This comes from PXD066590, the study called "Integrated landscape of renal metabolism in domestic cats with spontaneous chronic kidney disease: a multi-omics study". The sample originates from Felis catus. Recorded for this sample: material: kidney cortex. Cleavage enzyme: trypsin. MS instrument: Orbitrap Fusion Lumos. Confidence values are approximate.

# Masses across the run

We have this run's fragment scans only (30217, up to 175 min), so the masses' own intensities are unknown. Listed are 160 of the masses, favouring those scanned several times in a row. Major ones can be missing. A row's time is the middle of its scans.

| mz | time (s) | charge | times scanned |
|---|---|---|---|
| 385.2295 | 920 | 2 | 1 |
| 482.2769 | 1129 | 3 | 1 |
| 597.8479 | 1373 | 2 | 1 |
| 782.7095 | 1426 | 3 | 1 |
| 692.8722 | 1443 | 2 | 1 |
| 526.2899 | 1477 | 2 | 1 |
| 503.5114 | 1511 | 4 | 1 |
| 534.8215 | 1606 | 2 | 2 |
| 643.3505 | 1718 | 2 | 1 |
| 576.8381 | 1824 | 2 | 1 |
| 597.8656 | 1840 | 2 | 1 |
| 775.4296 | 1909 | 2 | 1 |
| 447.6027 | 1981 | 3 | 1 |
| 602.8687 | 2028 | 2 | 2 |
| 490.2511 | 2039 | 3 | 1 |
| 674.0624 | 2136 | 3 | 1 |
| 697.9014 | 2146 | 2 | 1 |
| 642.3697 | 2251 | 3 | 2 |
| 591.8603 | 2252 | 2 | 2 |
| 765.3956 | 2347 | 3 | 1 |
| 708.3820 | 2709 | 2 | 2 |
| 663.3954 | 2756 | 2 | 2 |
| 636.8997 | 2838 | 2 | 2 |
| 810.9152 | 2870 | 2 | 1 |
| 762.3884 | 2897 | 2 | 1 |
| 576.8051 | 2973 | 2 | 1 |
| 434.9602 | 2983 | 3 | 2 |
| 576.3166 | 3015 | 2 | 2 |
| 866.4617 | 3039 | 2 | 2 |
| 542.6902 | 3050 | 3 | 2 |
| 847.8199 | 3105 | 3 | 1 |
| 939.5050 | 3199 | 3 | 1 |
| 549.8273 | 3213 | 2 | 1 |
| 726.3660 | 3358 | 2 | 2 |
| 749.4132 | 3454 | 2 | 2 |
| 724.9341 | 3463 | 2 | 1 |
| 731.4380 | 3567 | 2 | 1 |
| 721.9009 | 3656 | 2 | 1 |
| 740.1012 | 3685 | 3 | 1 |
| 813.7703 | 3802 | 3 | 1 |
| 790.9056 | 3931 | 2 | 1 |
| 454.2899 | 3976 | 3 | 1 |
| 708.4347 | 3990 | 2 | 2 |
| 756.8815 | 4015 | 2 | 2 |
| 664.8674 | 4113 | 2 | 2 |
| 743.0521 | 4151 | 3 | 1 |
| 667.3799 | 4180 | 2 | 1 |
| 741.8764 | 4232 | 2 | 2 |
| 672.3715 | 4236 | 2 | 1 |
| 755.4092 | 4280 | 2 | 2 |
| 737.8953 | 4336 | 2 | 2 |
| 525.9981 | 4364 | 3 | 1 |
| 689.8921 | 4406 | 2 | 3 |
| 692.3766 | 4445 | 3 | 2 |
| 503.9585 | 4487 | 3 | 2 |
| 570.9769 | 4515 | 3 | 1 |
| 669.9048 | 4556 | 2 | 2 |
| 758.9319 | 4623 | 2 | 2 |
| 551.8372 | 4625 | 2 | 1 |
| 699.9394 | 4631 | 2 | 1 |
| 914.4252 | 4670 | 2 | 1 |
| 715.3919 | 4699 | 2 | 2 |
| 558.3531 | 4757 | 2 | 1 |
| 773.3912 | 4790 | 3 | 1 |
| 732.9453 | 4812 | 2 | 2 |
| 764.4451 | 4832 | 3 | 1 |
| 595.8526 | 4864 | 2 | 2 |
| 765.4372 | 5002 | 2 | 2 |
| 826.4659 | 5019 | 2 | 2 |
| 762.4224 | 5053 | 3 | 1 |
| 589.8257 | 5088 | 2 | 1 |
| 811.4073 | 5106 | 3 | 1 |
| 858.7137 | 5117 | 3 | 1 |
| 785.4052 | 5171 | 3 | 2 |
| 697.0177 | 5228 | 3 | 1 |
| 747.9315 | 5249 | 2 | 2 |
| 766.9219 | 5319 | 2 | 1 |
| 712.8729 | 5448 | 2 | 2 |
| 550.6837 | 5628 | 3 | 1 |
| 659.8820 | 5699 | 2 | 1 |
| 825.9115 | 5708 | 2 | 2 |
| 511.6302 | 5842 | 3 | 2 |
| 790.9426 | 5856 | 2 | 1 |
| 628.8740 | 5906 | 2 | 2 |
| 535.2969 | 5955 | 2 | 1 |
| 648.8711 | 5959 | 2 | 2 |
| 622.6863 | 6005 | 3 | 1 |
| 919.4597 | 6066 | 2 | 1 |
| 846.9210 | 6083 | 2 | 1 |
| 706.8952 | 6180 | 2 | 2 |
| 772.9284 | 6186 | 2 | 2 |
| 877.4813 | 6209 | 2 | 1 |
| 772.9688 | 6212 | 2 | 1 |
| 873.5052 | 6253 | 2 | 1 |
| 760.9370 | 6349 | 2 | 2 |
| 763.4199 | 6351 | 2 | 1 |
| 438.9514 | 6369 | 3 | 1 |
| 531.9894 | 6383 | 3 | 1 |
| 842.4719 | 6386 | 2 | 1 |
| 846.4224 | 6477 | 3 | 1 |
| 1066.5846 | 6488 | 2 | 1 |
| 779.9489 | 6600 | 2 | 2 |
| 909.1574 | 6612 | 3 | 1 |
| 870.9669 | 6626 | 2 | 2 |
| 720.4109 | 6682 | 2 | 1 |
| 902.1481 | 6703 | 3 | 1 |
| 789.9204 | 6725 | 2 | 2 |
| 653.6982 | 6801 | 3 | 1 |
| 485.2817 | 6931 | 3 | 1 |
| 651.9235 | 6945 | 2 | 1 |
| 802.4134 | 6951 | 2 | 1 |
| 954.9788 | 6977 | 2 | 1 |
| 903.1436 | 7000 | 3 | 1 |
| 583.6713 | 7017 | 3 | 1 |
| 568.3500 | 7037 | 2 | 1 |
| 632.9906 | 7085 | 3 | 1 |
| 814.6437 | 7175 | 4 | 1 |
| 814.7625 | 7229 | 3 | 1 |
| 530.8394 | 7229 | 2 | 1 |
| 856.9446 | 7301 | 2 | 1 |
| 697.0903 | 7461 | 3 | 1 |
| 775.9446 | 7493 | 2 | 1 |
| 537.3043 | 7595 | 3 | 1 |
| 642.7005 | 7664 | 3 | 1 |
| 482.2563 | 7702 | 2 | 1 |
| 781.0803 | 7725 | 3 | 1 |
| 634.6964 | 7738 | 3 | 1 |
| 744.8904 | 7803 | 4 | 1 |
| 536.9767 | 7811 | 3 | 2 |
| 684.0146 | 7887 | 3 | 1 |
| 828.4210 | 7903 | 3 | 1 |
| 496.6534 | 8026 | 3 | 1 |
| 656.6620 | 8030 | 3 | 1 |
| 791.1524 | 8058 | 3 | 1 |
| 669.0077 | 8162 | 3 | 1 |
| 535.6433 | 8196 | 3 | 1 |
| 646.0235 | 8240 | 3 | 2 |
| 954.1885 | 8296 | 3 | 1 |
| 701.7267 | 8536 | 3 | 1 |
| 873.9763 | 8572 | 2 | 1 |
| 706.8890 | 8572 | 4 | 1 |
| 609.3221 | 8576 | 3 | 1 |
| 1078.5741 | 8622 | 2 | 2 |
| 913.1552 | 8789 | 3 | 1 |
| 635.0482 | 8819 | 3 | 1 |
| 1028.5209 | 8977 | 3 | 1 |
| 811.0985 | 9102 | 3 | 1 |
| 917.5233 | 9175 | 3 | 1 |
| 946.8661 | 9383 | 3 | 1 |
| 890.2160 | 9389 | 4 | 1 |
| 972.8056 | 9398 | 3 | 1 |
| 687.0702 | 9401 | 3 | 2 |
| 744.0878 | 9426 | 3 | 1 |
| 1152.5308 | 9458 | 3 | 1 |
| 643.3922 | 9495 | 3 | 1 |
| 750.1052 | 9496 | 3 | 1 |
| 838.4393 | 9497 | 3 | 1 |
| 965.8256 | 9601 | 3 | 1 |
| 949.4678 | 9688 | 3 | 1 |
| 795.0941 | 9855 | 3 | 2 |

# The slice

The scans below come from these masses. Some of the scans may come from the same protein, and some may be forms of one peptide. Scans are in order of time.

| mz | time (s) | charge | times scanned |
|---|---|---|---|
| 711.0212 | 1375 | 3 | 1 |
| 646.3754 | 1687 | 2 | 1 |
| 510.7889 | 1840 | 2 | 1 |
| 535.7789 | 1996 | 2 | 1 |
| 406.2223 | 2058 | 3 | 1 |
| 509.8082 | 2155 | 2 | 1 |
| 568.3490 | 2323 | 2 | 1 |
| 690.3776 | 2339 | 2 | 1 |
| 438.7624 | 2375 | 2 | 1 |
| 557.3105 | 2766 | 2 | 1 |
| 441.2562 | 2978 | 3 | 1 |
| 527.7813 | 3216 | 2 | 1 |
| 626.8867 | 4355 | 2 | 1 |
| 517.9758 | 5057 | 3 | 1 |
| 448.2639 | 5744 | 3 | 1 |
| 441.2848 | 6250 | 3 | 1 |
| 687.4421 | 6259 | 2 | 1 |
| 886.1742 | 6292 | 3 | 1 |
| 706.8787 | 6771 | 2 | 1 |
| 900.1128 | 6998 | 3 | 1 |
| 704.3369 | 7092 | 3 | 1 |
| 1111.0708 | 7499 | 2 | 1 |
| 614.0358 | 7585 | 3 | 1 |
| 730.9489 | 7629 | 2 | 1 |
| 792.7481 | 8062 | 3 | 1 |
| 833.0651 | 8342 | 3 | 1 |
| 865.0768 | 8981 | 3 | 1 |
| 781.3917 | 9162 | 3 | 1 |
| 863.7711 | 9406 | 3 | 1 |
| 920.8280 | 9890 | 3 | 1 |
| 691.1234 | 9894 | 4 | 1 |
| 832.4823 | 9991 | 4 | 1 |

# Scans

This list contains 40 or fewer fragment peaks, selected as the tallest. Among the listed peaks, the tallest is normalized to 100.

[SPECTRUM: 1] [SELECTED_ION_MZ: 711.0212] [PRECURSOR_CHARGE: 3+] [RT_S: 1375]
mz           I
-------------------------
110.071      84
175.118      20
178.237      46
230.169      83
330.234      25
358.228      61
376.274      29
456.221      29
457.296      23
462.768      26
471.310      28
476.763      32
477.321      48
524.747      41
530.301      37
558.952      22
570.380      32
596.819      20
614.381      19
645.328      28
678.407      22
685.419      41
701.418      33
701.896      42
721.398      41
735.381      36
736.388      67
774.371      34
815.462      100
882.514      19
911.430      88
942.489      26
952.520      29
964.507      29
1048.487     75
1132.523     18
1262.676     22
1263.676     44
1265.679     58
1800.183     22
Annotation:
m/z 175.12: y1
m/z 530.30: y4
m/z 645.33: y5
m/z 774.37: y6
m/z 911.43: y7
m/z 456.22: y7 2+
m/z 1048.49: y8
m/z 524.75: y8 2+
m/z 358.23: b1
m/z 471.31: b2
m/z 570.38: b3
m/z 701.42: b4
m/z 815.46: b5
m/z 952.52: b6
m/z 476.76: b6 2+
m/z 330.23: a1
m/z 110.07: imm. H
m/z 230.17: tag ion
Match: (tmt)-QLVMNHMHHEDQQVR
ID confidence: 99%

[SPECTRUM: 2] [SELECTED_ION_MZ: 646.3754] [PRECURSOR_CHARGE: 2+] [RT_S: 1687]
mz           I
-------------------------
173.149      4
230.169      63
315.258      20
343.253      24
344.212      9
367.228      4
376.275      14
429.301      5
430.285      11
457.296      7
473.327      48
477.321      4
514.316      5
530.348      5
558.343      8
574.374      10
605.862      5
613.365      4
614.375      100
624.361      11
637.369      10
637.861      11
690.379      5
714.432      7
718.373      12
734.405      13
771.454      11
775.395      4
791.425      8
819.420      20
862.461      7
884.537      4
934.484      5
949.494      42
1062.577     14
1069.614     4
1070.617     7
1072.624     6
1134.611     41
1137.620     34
Annotation:
m/z 376.28: y1
m/z 473.33: y2
m/z 574.37: y3
m/z 514.32: b3
m/z 718.37: b5
m/z 819.42: b6
m/z 714.43: y5-CH4SO
m/z 690.38: a5
m/z 791.43: a6
m/z 614.38: prec-CH4SO 2+
m/z 637.37: prec-H2O 2+
m/z 637.86: prec-NH3 2+
m/z 230.17: tag ion
Match: (tmt)-VANGM(ox)TPK(tmt)
ID confidence: 65%

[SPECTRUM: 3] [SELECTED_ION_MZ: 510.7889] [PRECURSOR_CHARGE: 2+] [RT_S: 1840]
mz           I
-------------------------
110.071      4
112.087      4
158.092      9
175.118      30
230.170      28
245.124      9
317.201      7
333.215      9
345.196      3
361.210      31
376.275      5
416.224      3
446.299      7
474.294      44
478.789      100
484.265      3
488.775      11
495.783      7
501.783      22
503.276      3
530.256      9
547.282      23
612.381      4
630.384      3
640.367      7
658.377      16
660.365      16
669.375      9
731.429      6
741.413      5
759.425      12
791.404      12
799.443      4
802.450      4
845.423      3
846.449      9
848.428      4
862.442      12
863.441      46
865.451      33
Annotation:
m/z 175.12: y1
m/z 547.28: y5
m/z 660.37: y6
m/z 361.21: b1
m/z 474.29: b2
m/z 658.38: b4
m/z 759.43: b5
m/z 846.45: b6
m/z 158.09: y1-NH3
m/z 245.12: y2-NH3
m/z 530.26: y5-NH3
m/z 640.37: b4-H2O
m/z 741.41: b5-H2O
m/z 333.22: a1
m/z 446.30: a2
m/z 630.38: a4
m/z 731.43: a5
m/z 501.78: prec-H2O 2+
m/z 112.09: imm. R-NH3
m/z 230.17: tag ion
Match: (tmt)-MLPSTSR
ID confidence: 99%

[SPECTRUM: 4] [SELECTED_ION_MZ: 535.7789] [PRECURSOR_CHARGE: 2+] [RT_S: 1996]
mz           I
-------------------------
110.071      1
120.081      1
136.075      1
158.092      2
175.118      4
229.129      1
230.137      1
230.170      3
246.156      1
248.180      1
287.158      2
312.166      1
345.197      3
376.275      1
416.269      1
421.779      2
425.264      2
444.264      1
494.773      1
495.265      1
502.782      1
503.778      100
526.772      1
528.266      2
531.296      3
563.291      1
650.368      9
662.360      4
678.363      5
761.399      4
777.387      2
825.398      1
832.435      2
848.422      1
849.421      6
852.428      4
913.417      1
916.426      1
Annotation:
m/z 175.12: y1
m/z 246.16: y2
m/z 345.20: b1
m/z 444.26: b2
m/z 531.30: b3
m/z 678.36: b4
m/z 825.40: b5
m/z 158.09: y1-NH3
m/z 229.13: y2-NH3
m/z 563.29: y5-CH4SO
m/z 662.36: y6-CH4SO
m/z 761.40: b5-CH4SO
m/z 832.44: b6-CH4SO
m/z 416.27: a2
m/z 650.37: a4
m/z 503.78: prec-CH4SO 2+
m/z 526.77: prec-H2O 2+
m/z 120.08: imm. F
m/z 230.17: tag ion
Match: (tmt)-DVSFM(ox)AR
ID confidence: 90%

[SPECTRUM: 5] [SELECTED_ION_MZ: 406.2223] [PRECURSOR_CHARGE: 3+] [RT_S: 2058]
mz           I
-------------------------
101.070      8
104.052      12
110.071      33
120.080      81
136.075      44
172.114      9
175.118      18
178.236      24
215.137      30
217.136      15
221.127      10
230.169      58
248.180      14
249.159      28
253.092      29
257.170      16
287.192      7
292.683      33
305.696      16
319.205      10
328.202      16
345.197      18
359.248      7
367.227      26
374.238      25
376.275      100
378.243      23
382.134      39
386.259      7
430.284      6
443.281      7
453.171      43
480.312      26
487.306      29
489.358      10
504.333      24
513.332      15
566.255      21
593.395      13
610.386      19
Annotation: -
Match: no peptide assigned

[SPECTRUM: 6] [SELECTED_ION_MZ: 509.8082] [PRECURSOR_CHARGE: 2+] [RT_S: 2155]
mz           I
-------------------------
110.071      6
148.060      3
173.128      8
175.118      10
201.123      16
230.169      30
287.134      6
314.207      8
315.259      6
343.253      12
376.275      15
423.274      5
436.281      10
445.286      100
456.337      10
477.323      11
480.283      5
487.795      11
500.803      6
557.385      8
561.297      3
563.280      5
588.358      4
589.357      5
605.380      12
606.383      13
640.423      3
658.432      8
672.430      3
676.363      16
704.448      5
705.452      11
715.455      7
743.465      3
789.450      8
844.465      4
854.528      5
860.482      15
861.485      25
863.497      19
Annotation:
m/z 148.06: y1
m/z 563.28: y5
m/z 676.36: y6
m/z 343.25: b1
m/z 456.34: b2
m/z 557.39: b3
m/z 658.43: b4
m/z 715.46: b5
m/z 436.28: b6 2+
m/z 287.13: y2-NH3
m/z 640.42: b4-H2O
m/z 854.53: b6-NH3
m/z 315.26: a1
m/z 500.80: prec-H2O 2+
m/z 230.17: tag ion
Match: (tmt)-LLTTGRE
ID confidence: 95%

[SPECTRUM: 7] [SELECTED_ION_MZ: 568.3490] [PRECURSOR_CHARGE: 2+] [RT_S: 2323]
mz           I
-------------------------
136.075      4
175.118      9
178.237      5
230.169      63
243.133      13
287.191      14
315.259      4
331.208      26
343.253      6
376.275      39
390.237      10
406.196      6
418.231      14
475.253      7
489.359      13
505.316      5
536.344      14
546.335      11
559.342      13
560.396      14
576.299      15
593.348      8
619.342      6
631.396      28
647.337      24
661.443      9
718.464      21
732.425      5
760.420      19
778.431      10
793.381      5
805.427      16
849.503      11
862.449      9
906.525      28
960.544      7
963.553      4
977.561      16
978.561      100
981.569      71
Annotation:
m/z 376.28: y1
m/z 489.36: y2
m/z 560.40: y3
m/z 661.44: y4
m/z 718.46: y5
m/z 849.50: y6
m/z 287.19: b1
m/z 418.23: b2
m/z 475.25: b3
m/z 576.30: b4
m/z 647.34: b5
m/z 760.42: b6
m/z 390.24: a2
m/z 619.34: a5
m/z 732.43: a6
m/z 559.34: prec-H2O 2+
m/z 230.17: tag ion
Match: (tmt)-GMGTALK(tmt)
ID confidence: 99%

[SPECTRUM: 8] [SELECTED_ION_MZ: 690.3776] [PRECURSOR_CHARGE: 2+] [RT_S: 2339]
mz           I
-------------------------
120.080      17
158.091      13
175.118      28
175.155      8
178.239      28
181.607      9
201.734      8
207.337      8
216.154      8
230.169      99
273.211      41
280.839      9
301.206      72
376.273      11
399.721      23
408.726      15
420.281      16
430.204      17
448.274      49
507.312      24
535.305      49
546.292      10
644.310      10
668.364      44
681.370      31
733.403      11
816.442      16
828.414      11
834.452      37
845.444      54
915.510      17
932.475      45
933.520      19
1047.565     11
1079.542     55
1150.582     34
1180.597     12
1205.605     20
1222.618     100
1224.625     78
Annotation:
m/z 175.12: y1
m/z 546.29: y5
m/z 845.44: y8
m/z 932.48: y9
m/z 1079.54: y10
m/z 301.21: b1
m/z 448.27: b2
m/z 535.31: b3
m/z 733.40: b5
m/z 834.45: b6
m/z 933.52: b7
m/z 1047.57: b8
m/z 158.09: y1-NH3
m/z 430.20: y4-NH3
m/z 828.41: y8-NH3
m/z 816.44: b6-H2O
m/z 915.51: b7-H2O
m/z 273.21: a1
m/z 420.28: a2
m/z 507.31: a3
m/z 681.37: prec-H2O 2+
m/z 120.08: imm. F
m/z 230.17: tag ion
Match: (tmt)-AFSPTTVNTGR
ID confidence: 99%

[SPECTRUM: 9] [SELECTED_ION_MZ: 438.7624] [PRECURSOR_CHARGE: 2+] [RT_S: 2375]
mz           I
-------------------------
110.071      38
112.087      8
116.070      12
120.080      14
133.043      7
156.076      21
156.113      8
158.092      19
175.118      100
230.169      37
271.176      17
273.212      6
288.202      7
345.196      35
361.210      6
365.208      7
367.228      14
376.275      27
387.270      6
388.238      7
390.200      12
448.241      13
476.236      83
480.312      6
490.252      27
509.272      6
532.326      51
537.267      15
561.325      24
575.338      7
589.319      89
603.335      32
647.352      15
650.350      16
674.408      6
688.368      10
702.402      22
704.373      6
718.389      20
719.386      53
Annotation: -
Match: unassigned

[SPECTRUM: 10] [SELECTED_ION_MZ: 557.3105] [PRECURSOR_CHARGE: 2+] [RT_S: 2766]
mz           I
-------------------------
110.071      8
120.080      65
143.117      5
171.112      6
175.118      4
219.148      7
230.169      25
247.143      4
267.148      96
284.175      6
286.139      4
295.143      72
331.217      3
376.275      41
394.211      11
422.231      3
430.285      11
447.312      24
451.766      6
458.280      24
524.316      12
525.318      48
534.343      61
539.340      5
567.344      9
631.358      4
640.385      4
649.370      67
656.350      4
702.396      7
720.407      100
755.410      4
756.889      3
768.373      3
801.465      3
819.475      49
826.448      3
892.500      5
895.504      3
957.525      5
Annotation:
m/z 376.28: y1
m/z 447.31: y2
m/z 534.34: y3
m/z 649.37: y4
m/z 720.41: y5
m/z 819.48: y6
m/z 295.14: b2
m/z 394.21: b3
m/z 430.29: y2-NH3
m/z 631.36: y4-H2O
m/z 702.40: y5-H2O
m/z 801.47: y6-H2O
m/z 267.15: a2
m/z 143.12: VA-CO internal
m/z 171.11: VA internal
m/z 219.15: FV-CO internal
m/z 247.14: FV internal
m/z 286.14: VAD internal
m/z 120.08: imm. F
m/z 230.17: tag ion
Match: FFVADSAK(tmt)
ID confidence: 99%

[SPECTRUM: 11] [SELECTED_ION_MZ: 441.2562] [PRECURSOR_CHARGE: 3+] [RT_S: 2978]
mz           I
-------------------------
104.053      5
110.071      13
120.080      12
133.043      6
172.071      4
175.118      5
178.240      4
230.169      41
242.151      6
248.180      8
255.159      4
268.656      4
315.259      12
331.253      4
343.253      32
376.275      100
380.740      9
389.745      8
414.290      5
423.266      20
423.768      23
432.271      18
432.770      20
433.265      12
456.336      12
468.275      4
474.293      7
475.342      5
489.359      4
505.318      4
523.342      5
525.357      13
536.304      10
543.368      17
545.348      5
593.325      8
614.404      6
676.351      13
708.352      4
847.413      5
Annotation:
m/z 376.28: y1
m/z 475.34: y2
m/z 343.25: b1
m/z 474.29: b2
m/z 676.35: b4
m/z 847.41: b6
m/z 315.26: a1
m/z 104.05: imm. M
m/z 230.17: tag ion
Match: (tmt)-LMSDNGVK(tmt)
ID confidence: 99%

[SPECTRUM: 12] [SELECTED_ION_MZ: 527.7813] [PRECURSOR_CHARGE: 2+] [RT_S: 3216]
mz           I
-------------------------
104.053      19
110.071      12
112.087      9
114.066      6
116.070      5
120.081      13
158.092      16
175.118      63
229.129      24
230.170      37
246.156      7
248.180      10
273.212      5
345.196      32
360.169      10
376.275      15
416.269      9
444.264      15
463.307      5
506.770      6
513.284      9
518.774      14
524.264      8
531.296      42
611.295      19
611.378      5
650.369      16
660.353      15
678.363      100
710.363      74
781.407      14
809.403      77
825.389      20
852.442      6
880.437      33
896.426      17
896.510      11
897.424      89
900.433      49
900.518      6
Against scan 4, the neutral mass is about 16.00 Da lighter. Recurring here: scan 4's b1, b2, b3, b4, y1 and y2. Shifted by that mass: that scan's b5 to 809.40.
Annotation:
m/z 175.12: y1
m/z 246.16: y2
m/z 524.26: y4
m/z 611.30: y5
m/z 710.36: y6
m/z 345.20: b1
m/z 444.26: b2
m/z 531.30: b3
m/z 678.36: b4
m/z 809.40: b5
m/z 880.44: b6
m/z 158.09: y1-NH3
m/z 229.13: y2-NH3
m/z 360.17: y3-NH3
m/z 513.28: b3-H2O
m/z 660.35: b4-H2O
m/z 416.27: a2
m/z 650.37: a4
m/z 781.41: a5
m/z 852.44: a6
m/z 518.77: prec-H2O 2+
m/z 104.05: imm. M
m/z 112.09: imm. R-NH3
m/z 120.08: imm. F
m/z 230.17: tag ion
Match: (tmt)-DVSFMAR
ID confidence: 99%

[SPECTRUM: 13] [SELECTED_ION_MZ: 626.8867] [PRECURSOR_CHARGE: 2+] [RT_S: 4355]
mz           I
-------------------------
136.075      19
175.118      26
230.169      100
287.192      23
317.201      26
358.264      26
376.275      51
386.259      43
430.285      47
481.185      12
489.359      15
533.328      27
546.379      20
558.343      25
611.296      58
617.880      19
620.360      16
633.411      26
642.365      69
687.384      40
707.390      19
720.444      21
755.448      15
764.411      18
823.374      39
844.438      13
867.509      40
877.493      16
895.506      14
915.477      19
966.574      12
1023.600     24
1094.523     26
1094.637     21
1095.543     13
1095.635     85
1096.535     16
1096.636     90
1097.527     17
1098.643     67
Annotation:
m/z 376.28: y1
m/z 489.36: y2
m/z 546.38: y3
m/z 633.41: y4
m/z 720.44: y5
m/z 867.51: y6
m/z 966.57: y7
m/z 287.19: b1
m/z 386.26: b2
m/z 533.33: b3
m/z 620.36: b4
m/z 707.39: b5
m/z 764.41: b6
m/z 877.49: b7
m/z 358.26: a2
m/z 617.88: prec-H2O 2+
m/z 230.17: tag ion
Match: (tmt)-GVFSSGLK(tmt)
ID confidence: 99%

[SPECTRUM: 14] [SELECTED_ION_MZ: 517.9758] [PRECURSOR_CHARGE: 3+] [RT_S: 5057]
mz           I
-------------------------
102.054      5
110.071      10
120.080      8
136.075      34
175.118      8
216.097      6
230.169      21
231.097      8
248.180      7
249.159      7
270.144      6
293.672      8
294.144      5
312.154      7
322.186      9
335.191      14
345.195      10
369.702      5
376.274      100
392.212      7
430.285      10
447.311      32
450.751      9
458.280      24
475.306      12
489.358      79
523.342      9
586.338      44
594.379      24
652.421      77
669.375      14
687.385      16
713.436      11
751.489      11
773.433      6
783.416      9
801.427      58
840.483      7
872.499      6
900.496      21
Annotation:
m/z 376.27: y1
m/z 489.36: y2
m/z 652.42: y3
m/z 751.49: y4
m/z 345.20: b1
m/z 458.28: b2
m/z 586.34: b3
m/z 687.39: b4
m/z 801.43: b5
m/z 900.50: b6
m/z 669.38: b4-H2O
m/z 783.42: b5-H2O
m/z 430.29: a2
m/z 773.43: a5
m/z 872.50: a6
m/z 216.10: TN internal
m/z 136.08: imm. Y
m/z 230.17: tag ion
Match: (tmt)-DIQTNVYIK(tmt)
ID confidence: 99%

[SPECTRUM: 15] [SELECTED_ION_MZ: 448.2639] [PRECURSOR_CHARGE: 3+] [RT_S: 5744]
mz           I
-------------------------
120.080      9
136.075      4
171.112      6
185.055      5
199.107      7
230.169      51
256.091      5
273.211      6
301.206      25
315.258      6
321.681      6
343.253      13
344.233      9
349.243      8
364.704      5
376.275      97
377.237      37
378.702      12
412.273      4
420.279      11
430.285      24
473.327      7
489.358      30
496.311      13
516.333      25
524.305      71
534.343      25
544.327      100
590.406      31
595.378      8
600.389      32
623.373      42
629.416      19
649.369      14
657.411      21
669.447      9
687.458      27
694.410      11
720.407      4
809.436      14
Relative to scan 10, the neutral mass is about 229.16 Da heavier. The peaks in common include that scan's y1, y3, y4 and y5. Moved by the same mass: scan 10's b2 to 524.31, b3 to 623.37.
Annotation:
m/z 376.28: y1
m/z 534.34: y3
m/z 649.37: y4
m/z 720.41: y5
m/z 377.24: b1
m/z 524.31: b2
m/z 623.37: b3
m/z 694.41: b4
m/z 809.44: b5
m/z 430.29: y2-NH3
m/z 516.33: y3-H2O
m/z 349.24: a1
m/z 496.31: a2
m/z 595.38: a3
m/z 171.11: VA internal
m/z 120.08: imm. F
m/z 230.17: tag ion
Match: (tmt)-FFVADSAK(tmt)
ID confidence: 99%

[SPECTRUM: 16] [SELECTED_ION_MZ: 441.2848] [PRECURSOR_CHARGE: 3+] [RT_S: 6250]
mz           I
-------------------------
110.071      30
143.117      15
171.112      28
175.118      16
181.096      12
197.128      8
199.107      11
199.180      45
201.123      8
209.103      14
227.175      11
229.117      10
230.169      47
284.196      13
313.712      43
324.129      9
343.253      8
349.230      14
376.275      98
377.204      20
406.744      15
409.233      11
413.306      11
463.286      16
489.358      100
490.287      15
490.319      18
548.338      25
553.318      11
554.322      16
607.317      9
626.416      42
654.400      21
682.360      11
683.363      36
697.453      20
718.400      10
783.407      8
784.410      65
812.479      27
Annotation:
m/z 376.28: y1
m/z 489.36: y2
m/z 626.42: y3
m/z 313.71: y3 2+
m/z 697.45: y4
m/z 349.23: y4 2+
m/z 812.48: y5
m/z 406.74: y5 2+
m/z 463.29: y6 2+
m/z 548.34: y8 2+
m/z 227.18: b2
m/z 284.20: b3
m/z 199.18: a2
m/z 143.12: LG-CO internal
m/z 171.11: LG internal
m/z 201.12: LD-CO internal
m/z 209.10: AH internal
m/z 229.12: LD internal
m/z 324.13: DAH internal
m/z 110.07: imm. H
m/z 230.17: tag ion
Match: ILGLLDAHLK(tmt)
ID confidence: 99%

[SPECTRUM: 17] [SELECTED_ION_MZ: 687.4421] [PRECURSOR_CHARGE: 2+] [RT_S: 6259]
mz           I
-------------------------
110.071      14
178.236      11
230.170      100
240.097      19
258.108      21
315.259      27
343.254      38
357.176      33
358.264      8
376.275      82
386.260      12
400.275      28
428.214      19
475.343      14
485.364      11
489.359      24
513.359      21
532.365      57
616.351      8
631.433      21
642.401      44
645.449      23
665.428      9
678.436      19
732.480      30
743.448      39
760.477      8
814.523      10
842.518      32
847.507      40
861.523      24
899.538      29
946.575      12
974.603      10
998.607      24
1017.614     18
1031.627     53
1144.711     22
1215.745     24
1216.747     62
Annotation:
m/z 376.28: y1
m/z 475.34: y2
m/z 532.37: y3
m/z 631.43: y4
m/z 732.48: y5
m/z 861.52: y6
m/z 974.60: y7
m/z 1031.63: y8
m/z 343.25: b1
m/z 400.28: b2
m/z 513.36: b3
m/z 642.40: b4
m/z 743.45: b5
m/z 842.52: b6
m/z 899.54: b7
m/z 998.61: b8
m/z 358.26: y1-H2O
m/z 315.26: a1
m/z 485.36: a3
m/z 814.52: a6
m/z 678.44: prec-H2O 2+
m/z 230.17: tag ion
Match: (tmt)-LGLETVGVK(tmt)
ID confidence: 99%

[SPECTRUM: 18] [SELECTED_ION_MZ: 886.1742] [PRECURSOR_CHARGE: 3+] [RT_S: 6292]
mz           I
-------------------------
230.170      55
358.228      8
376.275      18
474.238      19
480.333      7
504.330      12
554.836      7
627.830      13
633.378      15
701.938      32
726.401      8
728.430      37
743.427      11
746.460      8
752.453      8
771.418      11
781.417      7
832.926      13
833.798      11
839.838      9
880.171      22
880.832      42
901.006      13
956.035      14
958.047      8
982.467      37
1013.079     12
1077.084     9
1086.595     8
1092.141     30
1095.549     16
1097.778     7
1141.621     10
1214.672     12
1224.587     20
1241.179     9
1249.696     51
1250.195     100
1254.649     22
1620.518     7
Annotation:
m/z 376.28: y1
m/z 504.33: y2
m/z 633.38: y3
m/z 746.46: y4
m/z 701.94: y8 2+
m/z 901.01: y12 2+
m/z 1092.14: y15 2+
m/z 728.43: y15 3+
m/z 474.24: b2
m/z 743.43: b4
m/z 1254.65: b9
m/z 627.83: b9 2+
m/z 956.04: b13 2+
m/z 1077.08: b15 2+
m/z 726.40: b4-NH3
m/z 880.17: prec-H2O 3+
m/z 230.17: tag ion
Match: (tmt)-EDLRLPEGDLGK(tmt)EIEQK(tmt)
ID confidence: 99%

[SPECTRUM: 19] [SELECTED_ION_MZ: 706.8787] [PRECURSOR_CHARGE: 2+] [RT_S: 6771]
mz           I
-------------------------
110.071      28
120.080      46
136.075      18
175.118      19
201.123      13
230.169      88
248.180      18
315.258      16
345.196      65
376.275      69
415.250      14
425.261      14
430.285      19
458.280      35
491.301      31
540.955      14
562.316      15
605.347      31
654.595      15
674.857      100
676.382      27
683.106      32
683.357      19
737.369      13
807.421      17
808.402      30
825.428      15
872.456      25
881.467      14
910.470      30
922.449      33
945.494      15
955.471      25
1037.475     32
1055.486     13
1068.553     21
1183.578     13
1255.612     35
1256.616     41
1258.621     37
Annotation:
m/z 376.28: y1
m/z 491.30: y2
m/z 737.37: y4
m/z 808.40: y5
m/z 955.47: y6
m/z 1068.55: y7
m/z 345.20: b1
m/z 458.28: b2
m/z 605.35: b3
m/z 676.38: b4
m/z 807.42: b5
m/z 922.45: b6
m/z 1037.48: b7
m/z 430.29: a2
m/z 120.08: imm. F
m/z 230.17: tag ion
Match: (tmt)-DIFAMDDK(tmt)
ID confidence: 99%

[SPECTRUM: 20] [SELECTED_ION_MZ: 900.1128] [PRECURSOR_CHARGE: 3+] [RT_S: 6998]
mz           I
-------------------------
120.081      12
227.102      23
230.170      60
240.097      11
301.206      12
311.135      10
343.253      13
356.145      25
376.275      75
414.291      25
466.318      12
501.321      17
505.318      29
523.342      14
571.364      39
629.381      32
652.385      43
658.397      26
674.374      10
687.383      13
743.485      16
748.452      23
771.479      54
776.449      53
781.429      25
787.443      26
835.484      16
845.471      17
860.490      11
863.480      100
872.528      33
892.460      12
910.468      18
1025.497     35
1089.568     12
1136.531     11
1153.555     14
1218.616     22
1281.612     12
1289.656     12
Annotation:
m/z 376.28: y1
m/z 505.32: y2
m/z 652.39: y3
m/z 781.43: y4
m/z 910.47: y5
m/z 1025.50: y6
m/z 1153.56: y7
m/z 1281.61: y8
m/z 301.21: b1
m/z 414.29: b2
m/z 501.32: b3
m/z 629.38: b5
m/z 776.45: b6
m/z 863.48: b7
m/z 1089.57: b9
m/z 1218.62: b10
m/z 1289.66: b11
m/z 892.46: y5-H2O
m/z 1136.53: y7-NH3
m/z 845.47: b7-H2O
m/z 748.45: a6
m/z 835.48: a7
m/z 227.10: PE internal
m/z 356.15: PEE internal
m/z 120.08: imm. F
m/z 230.17: tag ion
Match: (tmt)-ALSAGFSPEEAQQQDEEFEK(tmt)
ID confidence: 99%

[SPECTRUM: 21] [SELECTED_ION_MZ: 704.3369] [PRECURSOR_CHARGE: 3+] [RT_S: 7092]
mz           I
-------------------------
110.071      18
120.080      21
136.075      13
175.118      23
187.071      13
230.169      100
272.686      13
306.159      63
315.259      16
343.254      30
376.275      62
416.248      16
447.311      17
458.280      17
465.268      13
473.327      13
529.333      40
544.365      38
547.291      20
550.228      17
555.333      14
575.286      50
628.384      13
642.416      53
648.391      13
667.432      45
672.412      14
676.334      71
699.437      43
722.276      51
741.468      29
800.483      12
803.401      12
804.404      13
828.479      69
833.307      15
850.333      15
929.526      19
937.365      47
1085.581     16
Annotation:
m/z 175.12: y1
m/z 306.16: y2
m/z 550.23: y4
m/z 722.28: y6
m/z 850.33: y7
m/z 937.37: y8
m/z 416.25: b1
m/z 529.33: b2
m/z 642.42: b3
m/z 699.44: b4
m/z 828.48: b5
m/z 929.53: b6
m/z 833.31: y7-NH3
m/z 1085.58: b8-H2O
m/z 800.48: a5
m/z 187.07: GE internal
m/z 230.17: tag ion
Match: (tmt)-WLLGETSSASQGDEDMR
ID confidence: 99%

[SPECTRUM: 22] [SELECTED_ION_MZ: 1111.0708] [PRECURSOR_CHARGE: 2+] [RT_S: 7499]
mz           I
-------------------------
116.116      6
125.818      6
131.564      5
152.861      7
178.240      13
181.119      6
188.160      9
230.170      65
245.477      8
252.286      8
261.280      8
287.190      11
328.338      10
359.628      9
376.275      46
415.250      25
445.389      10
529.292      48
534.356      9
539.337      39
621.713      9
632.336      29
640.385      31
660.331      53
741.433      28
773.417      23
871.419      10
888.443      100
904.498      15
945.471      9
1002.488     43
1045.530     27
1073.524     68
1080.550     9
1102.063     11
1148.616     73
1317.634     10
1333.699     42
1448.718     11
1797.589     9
Annotation:
m/z 376.28: y1
m/z 539.34: y2
m/z 640.39: y3
m/z 741.43: y4
m/z 904.50: y5
m/z 1148.62: y7
m/z 1333.70: y10
m/z 1448.72: y11
m/z 287.19: b1
m/z 415.25: b2
m/z 529.29: b3
m/z 660.33: b4
m/z 773.42: b5
m/z 888.44: b6
m/z 945.47: b7
m/z 1002.49: b8
m/z 1073.52: b9
m/z 1317.63: b11
m/z 871.42: b6-NH3
m/z 632.34: a4
m/z 1045.53: a9
m/z 1102.06: prec-H2O 2+
m/z 230.17: tag ion
Match: (tmt)-GQNMLDGGAPFYTTYK(tmt)
ID confidence: 99%

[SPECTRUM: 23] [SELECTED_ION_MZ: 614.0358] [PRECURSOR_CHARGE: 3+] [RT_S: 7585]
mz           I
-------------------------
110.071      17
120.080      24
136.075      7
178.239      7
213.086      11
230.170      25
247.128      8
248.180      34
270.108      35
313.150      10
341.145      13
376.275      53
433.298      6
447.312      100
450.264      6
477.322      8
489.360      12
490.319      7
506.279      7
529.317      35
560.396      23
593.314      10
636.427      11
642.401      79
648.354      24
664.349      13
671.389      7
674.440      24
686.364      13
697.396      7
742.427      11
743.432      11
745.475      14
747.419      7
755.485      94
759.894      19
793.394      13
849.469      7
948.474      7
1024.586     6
Annotation:
m/z 376.28: y1
m/z 447.31: y2
m/z 560.40: y3
m/z 674.44: y4
m/z 745.48: y5
m/z 529.32: b3
m/z 642.40: b4
m/z 755.49: b5
m/z 1024.59: b8
m/z 213.09: PD internal
m/z 270.11: PDG internal
m/z 341.15: PDGA internal
m/z 230.17: tag ion
Match: (tmt)-AVELLPDGAANLAK(tmt)
ID confidence: 99%

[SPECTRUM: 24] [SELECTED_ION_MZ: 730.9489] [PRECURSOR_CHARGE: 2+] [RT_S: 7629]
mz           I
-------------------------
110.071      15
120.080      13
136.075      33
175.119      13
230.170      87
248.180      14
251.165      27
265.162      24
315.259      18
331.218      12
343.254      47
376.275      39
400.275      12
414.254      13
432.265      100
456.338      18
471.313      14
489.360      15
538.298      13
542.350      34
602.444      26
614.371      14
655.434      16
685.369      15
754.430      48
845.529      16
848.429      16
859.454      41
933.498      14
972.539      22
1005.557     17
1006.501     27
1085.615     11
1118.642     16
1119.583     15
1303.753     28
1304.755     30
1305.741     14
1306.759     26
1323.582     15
Annotation:
m/z 376.28: y1
m/z 489.36: y2
m/z 602.44: y3
m/z 845.53: y6
m/z 1005.56: y7
m/z 1118.64: y8
m/z 343.25: b1
m/z 456.34: b2
m/z 859.45: b6
m/z 972.54: b7
m/z 1085.62: b8
m/z 315.26: a1
m/z 230.17: tag ion
Match: (tmt)-LLC(cam)GADILK(tmt)
ID confidence: 99%

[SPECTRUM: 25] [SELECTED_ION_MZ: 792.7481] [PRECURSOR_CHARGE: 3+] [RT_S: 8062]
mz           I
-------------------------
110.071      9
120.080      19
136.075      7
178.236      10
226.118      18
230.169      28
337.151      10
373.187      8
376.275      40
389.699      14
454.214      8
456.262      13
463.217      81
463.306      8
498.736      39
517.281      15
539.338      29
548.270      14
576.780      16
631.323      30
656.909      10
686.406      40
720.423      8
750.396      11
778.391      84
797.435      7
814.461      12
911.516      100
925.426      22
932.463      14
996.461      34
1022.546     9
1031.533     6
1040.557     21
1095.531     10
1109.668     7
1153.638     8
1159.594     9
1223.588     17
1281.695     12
Annotation:
m/z 376.28: y1
m/z 539.34: y2
m/z 686.41: y3
m/z 814.46: y4
m/z 911.52: y5
m/z 456.26: y5 2+
m/z 1040.56: y6
m/z 1153.64: y7
m/z 1281.70: y9
m/z 517.28: b3
m/z 631.32: b5
m/z 778.39: b6
m/z 925.43: b7
m/z 996.46: b8
m/z 1095.53: b9
m/z 1223.59: b11
m/z 797.44: y4-NH3
m/z 1022.55: y6-H2O
m/z 932.46: b8-CH4SO
m/z 1031.53: b9-CH4SO
m/z 1159.59: b11-CH4SO
m/z 750.40: a6
m/z 226.12: PQ internal
m/z 373.19: PQF internal
m/z 120.08: imm. F
m/z 136.08: imm. Y
m/z 230.17: tag ion
Match: (tmt)-TADGGFM(ox)AVGAIEPQFYK(tmt)
ID confidence: 99%

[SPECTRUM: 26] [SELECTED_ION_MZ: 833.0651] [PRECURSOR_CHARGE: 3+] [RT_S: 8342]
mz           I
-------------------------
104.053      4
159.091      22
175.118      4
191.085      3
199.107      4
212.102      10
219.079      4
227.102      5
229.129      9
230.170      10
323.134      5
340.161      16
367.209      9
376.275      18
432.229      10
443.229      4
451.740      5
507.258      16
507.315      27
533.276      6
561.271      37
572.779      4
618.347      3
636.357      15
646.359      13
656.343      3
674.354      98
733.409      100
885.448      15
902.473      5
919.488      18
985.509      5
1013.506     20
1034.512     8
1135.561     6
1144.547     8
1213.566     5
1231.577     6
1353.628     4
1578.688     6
Annotation:
m/z 376.28: y1
m/z 507.32: y2
m/z 636.36: y3
m/z 733.41: y4
m/z 367.21: y4 2+
m/z 919.49: y5
m/z 1034.51: y6
m/z 1135.56: y7
m/z 1353.63: y9
m/z 432.23: b2
m/z 561.27: b3
m/z 674.35: b4
m/z 885.45: b6
m/z 1013.51: b7
m/z 1144.55: b8
m/z 1231.58: b9
m/z 1578.69: b12
m/z 618.35: y3-H2O
m/z 656.34: b4-H2O
m/z 1213.57: b9-H2O
m/z 533.28: a3
m/z 646.36: a4
m/z 985.51: a7
m/z 191.09: MS-CO internal
m/z 199.11: PE-CO internal
m/z 212.10: PN internal
m/z 219.08: MS internal
m/z 227.10: PE internal
m/z 340.16: PNQ internal
m/z 104.05: imm. M
m/z 159.09: imm. W
m/z 230.17: tag ion
Match: (tmt)-SDELPNQMSMTDWPEMK(tmt)
ID confidence: 99%

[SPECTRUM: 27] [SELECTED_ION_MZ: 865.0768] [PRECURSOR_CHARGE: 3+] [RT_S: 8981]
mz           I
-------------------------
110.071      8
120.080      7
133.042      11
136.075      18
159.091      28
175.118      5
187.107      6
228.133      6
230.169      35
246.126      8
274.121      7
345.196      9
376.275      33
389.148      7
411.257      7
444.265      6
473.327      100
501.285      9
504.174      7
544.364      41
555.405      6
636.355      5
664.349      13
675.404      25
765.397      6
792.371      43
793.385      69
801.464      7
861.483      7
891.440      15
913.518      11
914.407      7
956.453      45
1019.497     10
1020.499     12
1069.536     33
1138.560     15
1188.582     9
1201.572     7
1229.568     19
Annotation:
m/z 376.28: y1
m/z 473.33: y2
m/z 544.36: y3
m/z 675.40: y4
m/z 861.48: y5
m/z 345.20: b1
m/z 444.27: b2
m/z 501.29: b3
m/z 664.35: b4
m/z 793.39: b5
m/z 956.45: b6
m/z 1069.54: b7
m/z 1229.57: b8
m/z 636.36: a4
m/z 765.40: a5
m/z 1201.57: a8
m/z 246.13: LC(cam)-CO internal
m/z 274.12: LC(cam) internal
m/z 389.15: C(cam)ID internal
m/z 504.17: C(cam)IDD internal
m/z 133.04: imm. C(cam)
m/z 136.08: imm. Y
m/z 159.09: imm. W
m/z 230.17: tag ion
Match: (tmt)-DVGYEYLC(cam)IDDC(cam)WMAPK(tmt)
ID confidence: 99%

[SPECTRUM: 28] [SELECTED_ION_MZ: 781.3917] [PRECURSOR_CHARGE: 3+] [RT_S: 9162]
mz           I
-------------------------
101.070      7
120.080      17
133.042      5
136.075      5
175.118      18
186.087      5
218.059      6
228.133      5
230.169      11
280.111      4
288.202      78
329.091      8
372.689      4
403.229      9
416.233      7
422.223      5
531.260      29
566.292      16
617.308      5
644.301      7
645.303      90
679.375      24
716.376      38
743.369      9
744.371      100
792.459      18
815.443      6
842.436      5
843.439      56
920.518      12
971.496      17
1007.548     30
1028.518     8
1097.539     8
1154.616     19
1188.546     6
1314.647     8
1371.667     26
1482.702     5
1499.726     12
Annotation:
m/z 175.12: y1
m/z 288.20: y2
m/z 403.23: y3
m/z 566.29: y4
m/z 679.38: y5
m/z 792.46: y6
m/z 920.52: y7
m/z 1007.55: y8
m/z 1154.62: y9
m/z 1314.65: y10
m/z 1371.67: y11
m/z 1499.73: y12
m/z 416.23: b2
m/z 531.26: b3
m/z 645.30: b4
m/z 744.37: b5
m/z 843.44: b6
m/z 971.50: b7
m/z 1028.52: b8
m/z 1188.55: b9
m/z 1482.70: y12-NH3
m/z 617.31: a4
m/z 716.38: a5
m/z 815.44: a6
m/z 186.09: QG internal
m/z 218.06: GC(cam) internal
m/z 228.13: VQ internal
m/z 101.07: imm. Q
m/z 120.08: imm. F
m/z 133.04: imm. C(cam)
m/z 136.08: imm. Y
m/z 230.17: tag ion
Match: (tmt)-ADDNVVQGC(cam)FSQLLYDIR
ID confidence: 99%

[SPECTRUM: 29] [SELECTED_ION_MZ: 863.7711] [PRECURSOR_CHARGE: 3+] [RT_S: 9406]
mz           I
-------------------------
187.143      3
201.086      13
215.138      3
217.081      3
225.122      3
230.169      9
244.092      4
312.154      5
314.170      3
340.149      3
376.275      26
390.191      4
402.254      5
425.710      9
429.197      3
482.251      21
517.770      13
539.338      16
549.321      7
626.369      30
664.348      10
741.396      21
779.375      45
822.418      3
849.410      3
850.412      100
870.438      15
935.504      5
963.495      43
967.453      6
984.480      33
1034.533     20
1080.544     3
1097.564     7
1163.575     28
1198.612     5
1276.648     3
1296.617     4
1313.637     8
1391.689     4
Annotation:
m/z 376.28: y1
m/z 539.34: y2
m/z 626.37: y3
m/z 741.40: y4
m/z 870.44: y5
m/z 984.48: y6
m/z 1097.56: y7
m/z 1198.61: y8
m/z 1313.64: y9
m/z 402.25: b2
m/z 549.32: b3
m/z 664.35: b4
m/z 779.38: b5
m/z 850.41: b6
m/z 963.50: b7
m/z 1034.53: b8
m/z 1163.58: b9
m/z 1276.65: b10
m/z 1391.69: b11
m/z 967.45: y6-NH3
m/z 1080.54: y7-NH3
m/z 1296.62: y9-NH3
m/z 822.42: a6
m/z 935.50: a7
m/z 187.14: TL-CO internal
m/z 201.09: AE internal
m/z 215.14: TL internal
m/z 217.08: DT internal
m/z 244.09: NE internal
m/z 314.17: IAE internal
m/z 429.20: AELD internal
m/z 230.17: tag ion
Match: (tmt)-TAFDDAIAELDTLNEDSYK(tmt)
ID confidence: 99%

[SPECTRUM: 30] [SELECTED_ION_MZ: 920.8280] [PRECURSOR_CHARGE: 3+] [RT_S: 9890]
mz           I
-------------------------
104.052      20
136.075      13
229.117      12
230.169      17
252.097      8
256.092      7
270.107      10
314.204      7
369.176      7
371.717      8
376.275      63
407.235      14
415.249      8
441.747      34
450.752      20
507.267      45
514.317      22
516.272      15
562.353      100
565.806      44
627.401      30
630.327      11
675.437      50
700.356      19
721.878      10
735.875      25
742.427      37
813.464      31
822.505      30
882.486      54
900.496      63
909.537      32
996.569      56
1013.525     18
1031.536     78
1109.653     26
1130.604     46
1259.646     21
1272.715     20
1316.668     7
Annotation:
m/z 376.28: y1
m/z 562.35: y2
m/z 675.44: y3
m/z 822.51: y4
m/z 909.54: y5
m/z 996.57: y6
m/z 1109.65: y7
m/z 1272.72: y8
m/z 415.25: b2
m/z 514.32: b3
m/z 627.40: b4
m/z 742.43: b5
m/z 813.46: b6
m/z 900.50: b7
m/z 1031.54: b8
m/z 1130.60: b9
m/z 1259.65: b10
m/z 1316.67: b11
m/z 882.49: b7-H2O
m/z 1013.53: b8-H2O
m/z 229.12: ID internal
m/z 104.05: imm. M
m/z 136.08: imm. Y
m/z 230.17: tag ion
Match: (tmt)-GQVIDASMVEGTAYLSSFLWK(tmt)
ID confidence: 99%

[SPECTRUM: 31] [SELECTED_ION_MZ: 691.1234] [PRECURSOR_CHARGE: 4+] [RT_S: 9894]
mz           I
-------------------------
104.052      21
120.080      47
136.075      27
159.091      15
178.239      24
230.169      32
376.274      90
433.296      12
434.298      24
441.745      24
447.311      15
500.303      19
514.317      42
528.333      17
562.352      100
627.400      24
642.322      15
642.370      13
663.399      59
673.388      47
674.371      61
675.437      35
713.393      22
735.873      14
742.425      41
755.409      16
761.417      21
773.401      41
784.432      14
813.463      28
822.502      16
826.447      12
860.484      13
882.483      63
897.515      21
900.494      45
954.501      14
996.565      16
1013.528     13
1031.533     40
Annotation:
m/z 376.27: y1
m/z 562.35: y2
m/z 675.44: y3
m/z 822.50: y4
m/z 996.57: y6
m/z 514.32: b3
m/z 627.40: b4
m/z 742.43: b5
m/z 813.46: b6
m/z 900.49: b7
m/z 1031.53: b8
m/z 882.48: b7-H2O
m/z 1013.53: b8-H2O
m/z 104.05: imm. M
m/z 120.08: imm. F
m/z 136.08: imm. Y
m/z 159.09: imm. W
m/z 230.17: tag ion
Match: (tmt)-GQVIDASMVEGTAYLSSFLWK(tmt) as its M+1 isotope
ID confidence: 99%

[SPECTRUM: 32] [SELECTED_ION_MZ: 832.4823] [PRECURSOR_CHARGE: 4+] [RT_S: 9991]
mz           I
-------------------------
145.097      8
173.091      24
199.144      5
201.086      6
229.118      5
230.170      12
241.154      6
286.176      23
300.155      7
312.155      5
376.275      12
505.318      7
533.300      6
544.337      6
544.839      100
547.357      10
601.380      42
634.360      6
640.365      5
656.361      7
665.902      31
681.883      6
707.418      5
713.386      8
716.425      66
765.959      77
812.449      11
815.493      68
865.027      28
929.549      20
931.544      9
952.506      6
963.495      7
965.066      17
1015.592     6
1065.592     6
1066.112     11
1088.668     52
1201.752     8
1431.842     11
Annotation: -
Match: no reliable match

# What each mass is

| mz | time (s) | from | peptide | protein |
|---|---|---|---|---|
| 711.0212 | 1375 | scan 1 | (tmt)-QLVMNHMHHEDQQVR | ATP6V1H |
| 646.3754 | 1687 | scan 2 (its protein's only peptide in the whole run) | (tmt)-VANGM(ox)TPK(tmt) (uncertain) | ATF6, if the peptide is right (rests on one peptide) |
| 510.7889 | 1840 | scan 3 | (tmt)-MLPSTSR | PSMD3 |
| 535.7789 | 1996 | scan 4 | (tmt)-DVSFM(ox)AR | SLC45A2 |
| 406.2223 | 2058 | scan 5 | unlabelled | - |
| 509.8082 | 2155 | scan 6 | (tmt)-LLTTGRE | VTA1 |
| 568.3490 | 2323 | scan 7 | (tmt)-GMGTALK(tmt) | PHB2 |
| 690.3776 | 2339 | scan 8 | (tmt)-AFSPTTVNTGR | SEC61A1 |
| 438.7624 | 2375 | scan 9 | unlabelled | - |
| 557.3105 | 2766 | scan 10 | FFVADSAK(tmt) | SUCLG2 |
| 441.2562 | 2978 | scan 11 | (tmt)-LMSDNGVK(tmt) | SUCLG2 |
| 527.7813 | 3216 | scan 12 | (tmt)-DVSFMAR | SLC45A2 |
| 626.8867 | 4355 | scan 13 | (tmt)-GVFSSGLK(tmt) | SUCLG2 |
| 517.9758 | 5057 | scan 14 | (tmt)-DIQTNVYIK(tmt) | PSMD8 |
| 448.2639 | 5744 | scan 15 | (tmt)-FFVADSAK(tmt) | SUCLG2 |
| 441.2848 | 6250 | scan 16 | ILGLLDAHLK(tmt) | Elongation factor 1-gamma (A0ABI8ARM0) |
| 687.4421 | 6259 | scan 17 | (tmt)-LGLETVGVK(tmt) | TXNRD1 |
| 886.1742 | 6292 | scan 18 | (tmt)-EDLRLPEGDLGK(tmt)EIEQK(tmt) | EIF5A |
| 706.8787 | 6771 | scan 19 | (tmt)-DIFAMDDK(tmt) | SUCLG2 |
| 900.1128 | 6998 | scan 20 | (tmt)-ALSAGFSPEEAQQQDEEFEK(tmt) | TNKS1BP1 |
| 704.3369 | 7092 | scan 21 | (tmt)-WLLGETSSASQGDEDMR | PALM |
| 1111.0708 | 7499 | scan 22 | (tmt)-GQNMLDGGAPFYTTYK(tmt) | SLC45A2 |
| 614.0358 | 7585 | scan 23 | (tmt)-AVELLPDGAANLAK(tmt) | CCDC22 |
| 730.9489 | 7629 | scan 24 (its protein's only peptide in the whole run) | (tmt)-LLC(cam)GADILK(tmt) | NMNAT3 (rests on one peptide) |
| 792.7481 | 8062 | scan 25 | (tmt)-TADGGFM(ox)AVGAIEPQFYK(tmt) | SLC45A2 |
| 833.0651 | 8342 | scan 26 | (tmt)-SDELPNQMSMTDWPEMK(tmt) | SLC45A2 |
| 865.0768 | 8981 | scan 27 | (tmt)-DVGYEYLC(cam)IDDC(cam)WMAPK(tmt) | GLA |
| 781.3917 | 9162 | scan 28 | (tmt)-ADDNVVQGC(cam)FSQLLYDIR | TSPAN1 |
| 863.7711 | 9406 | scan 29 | (tmt)-TAFDDAIAELDTLNEDSYK(tmt) | YWHAG |
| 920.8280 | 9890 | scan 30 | (tmt)-GQVIDASMVEGTAYLSSFLWK(tmt) | SLC45A2 |
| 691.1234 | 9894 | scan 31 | (tmt)-GQVIDASMVEGTAYLSSFLWK(tmt) as its M+1 isotope | SLC45A2 |
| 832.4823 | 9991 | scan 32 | unlabelled | - |

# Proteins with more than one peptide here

- Scans 4, 12, 22, 25, 26, 30 and 31: 5 peptides of Alpha-methylacyl-CoA racemase (SLC45A2, A0ABI7Y157). These scans cover residues 42-48, 177-197, 209-242 and 252-268 of its 362 residues.
- Scans 10, 11, 13, 15 and 19: 4 peptides of Succinate--CoA ligase [GDP-forming] subunit beta, mitochondrial (SUCLG2, A0ABI7W7C0). These scans cover residues 48-55, 59-66, 94-101 and 272-279 of its 454 residues.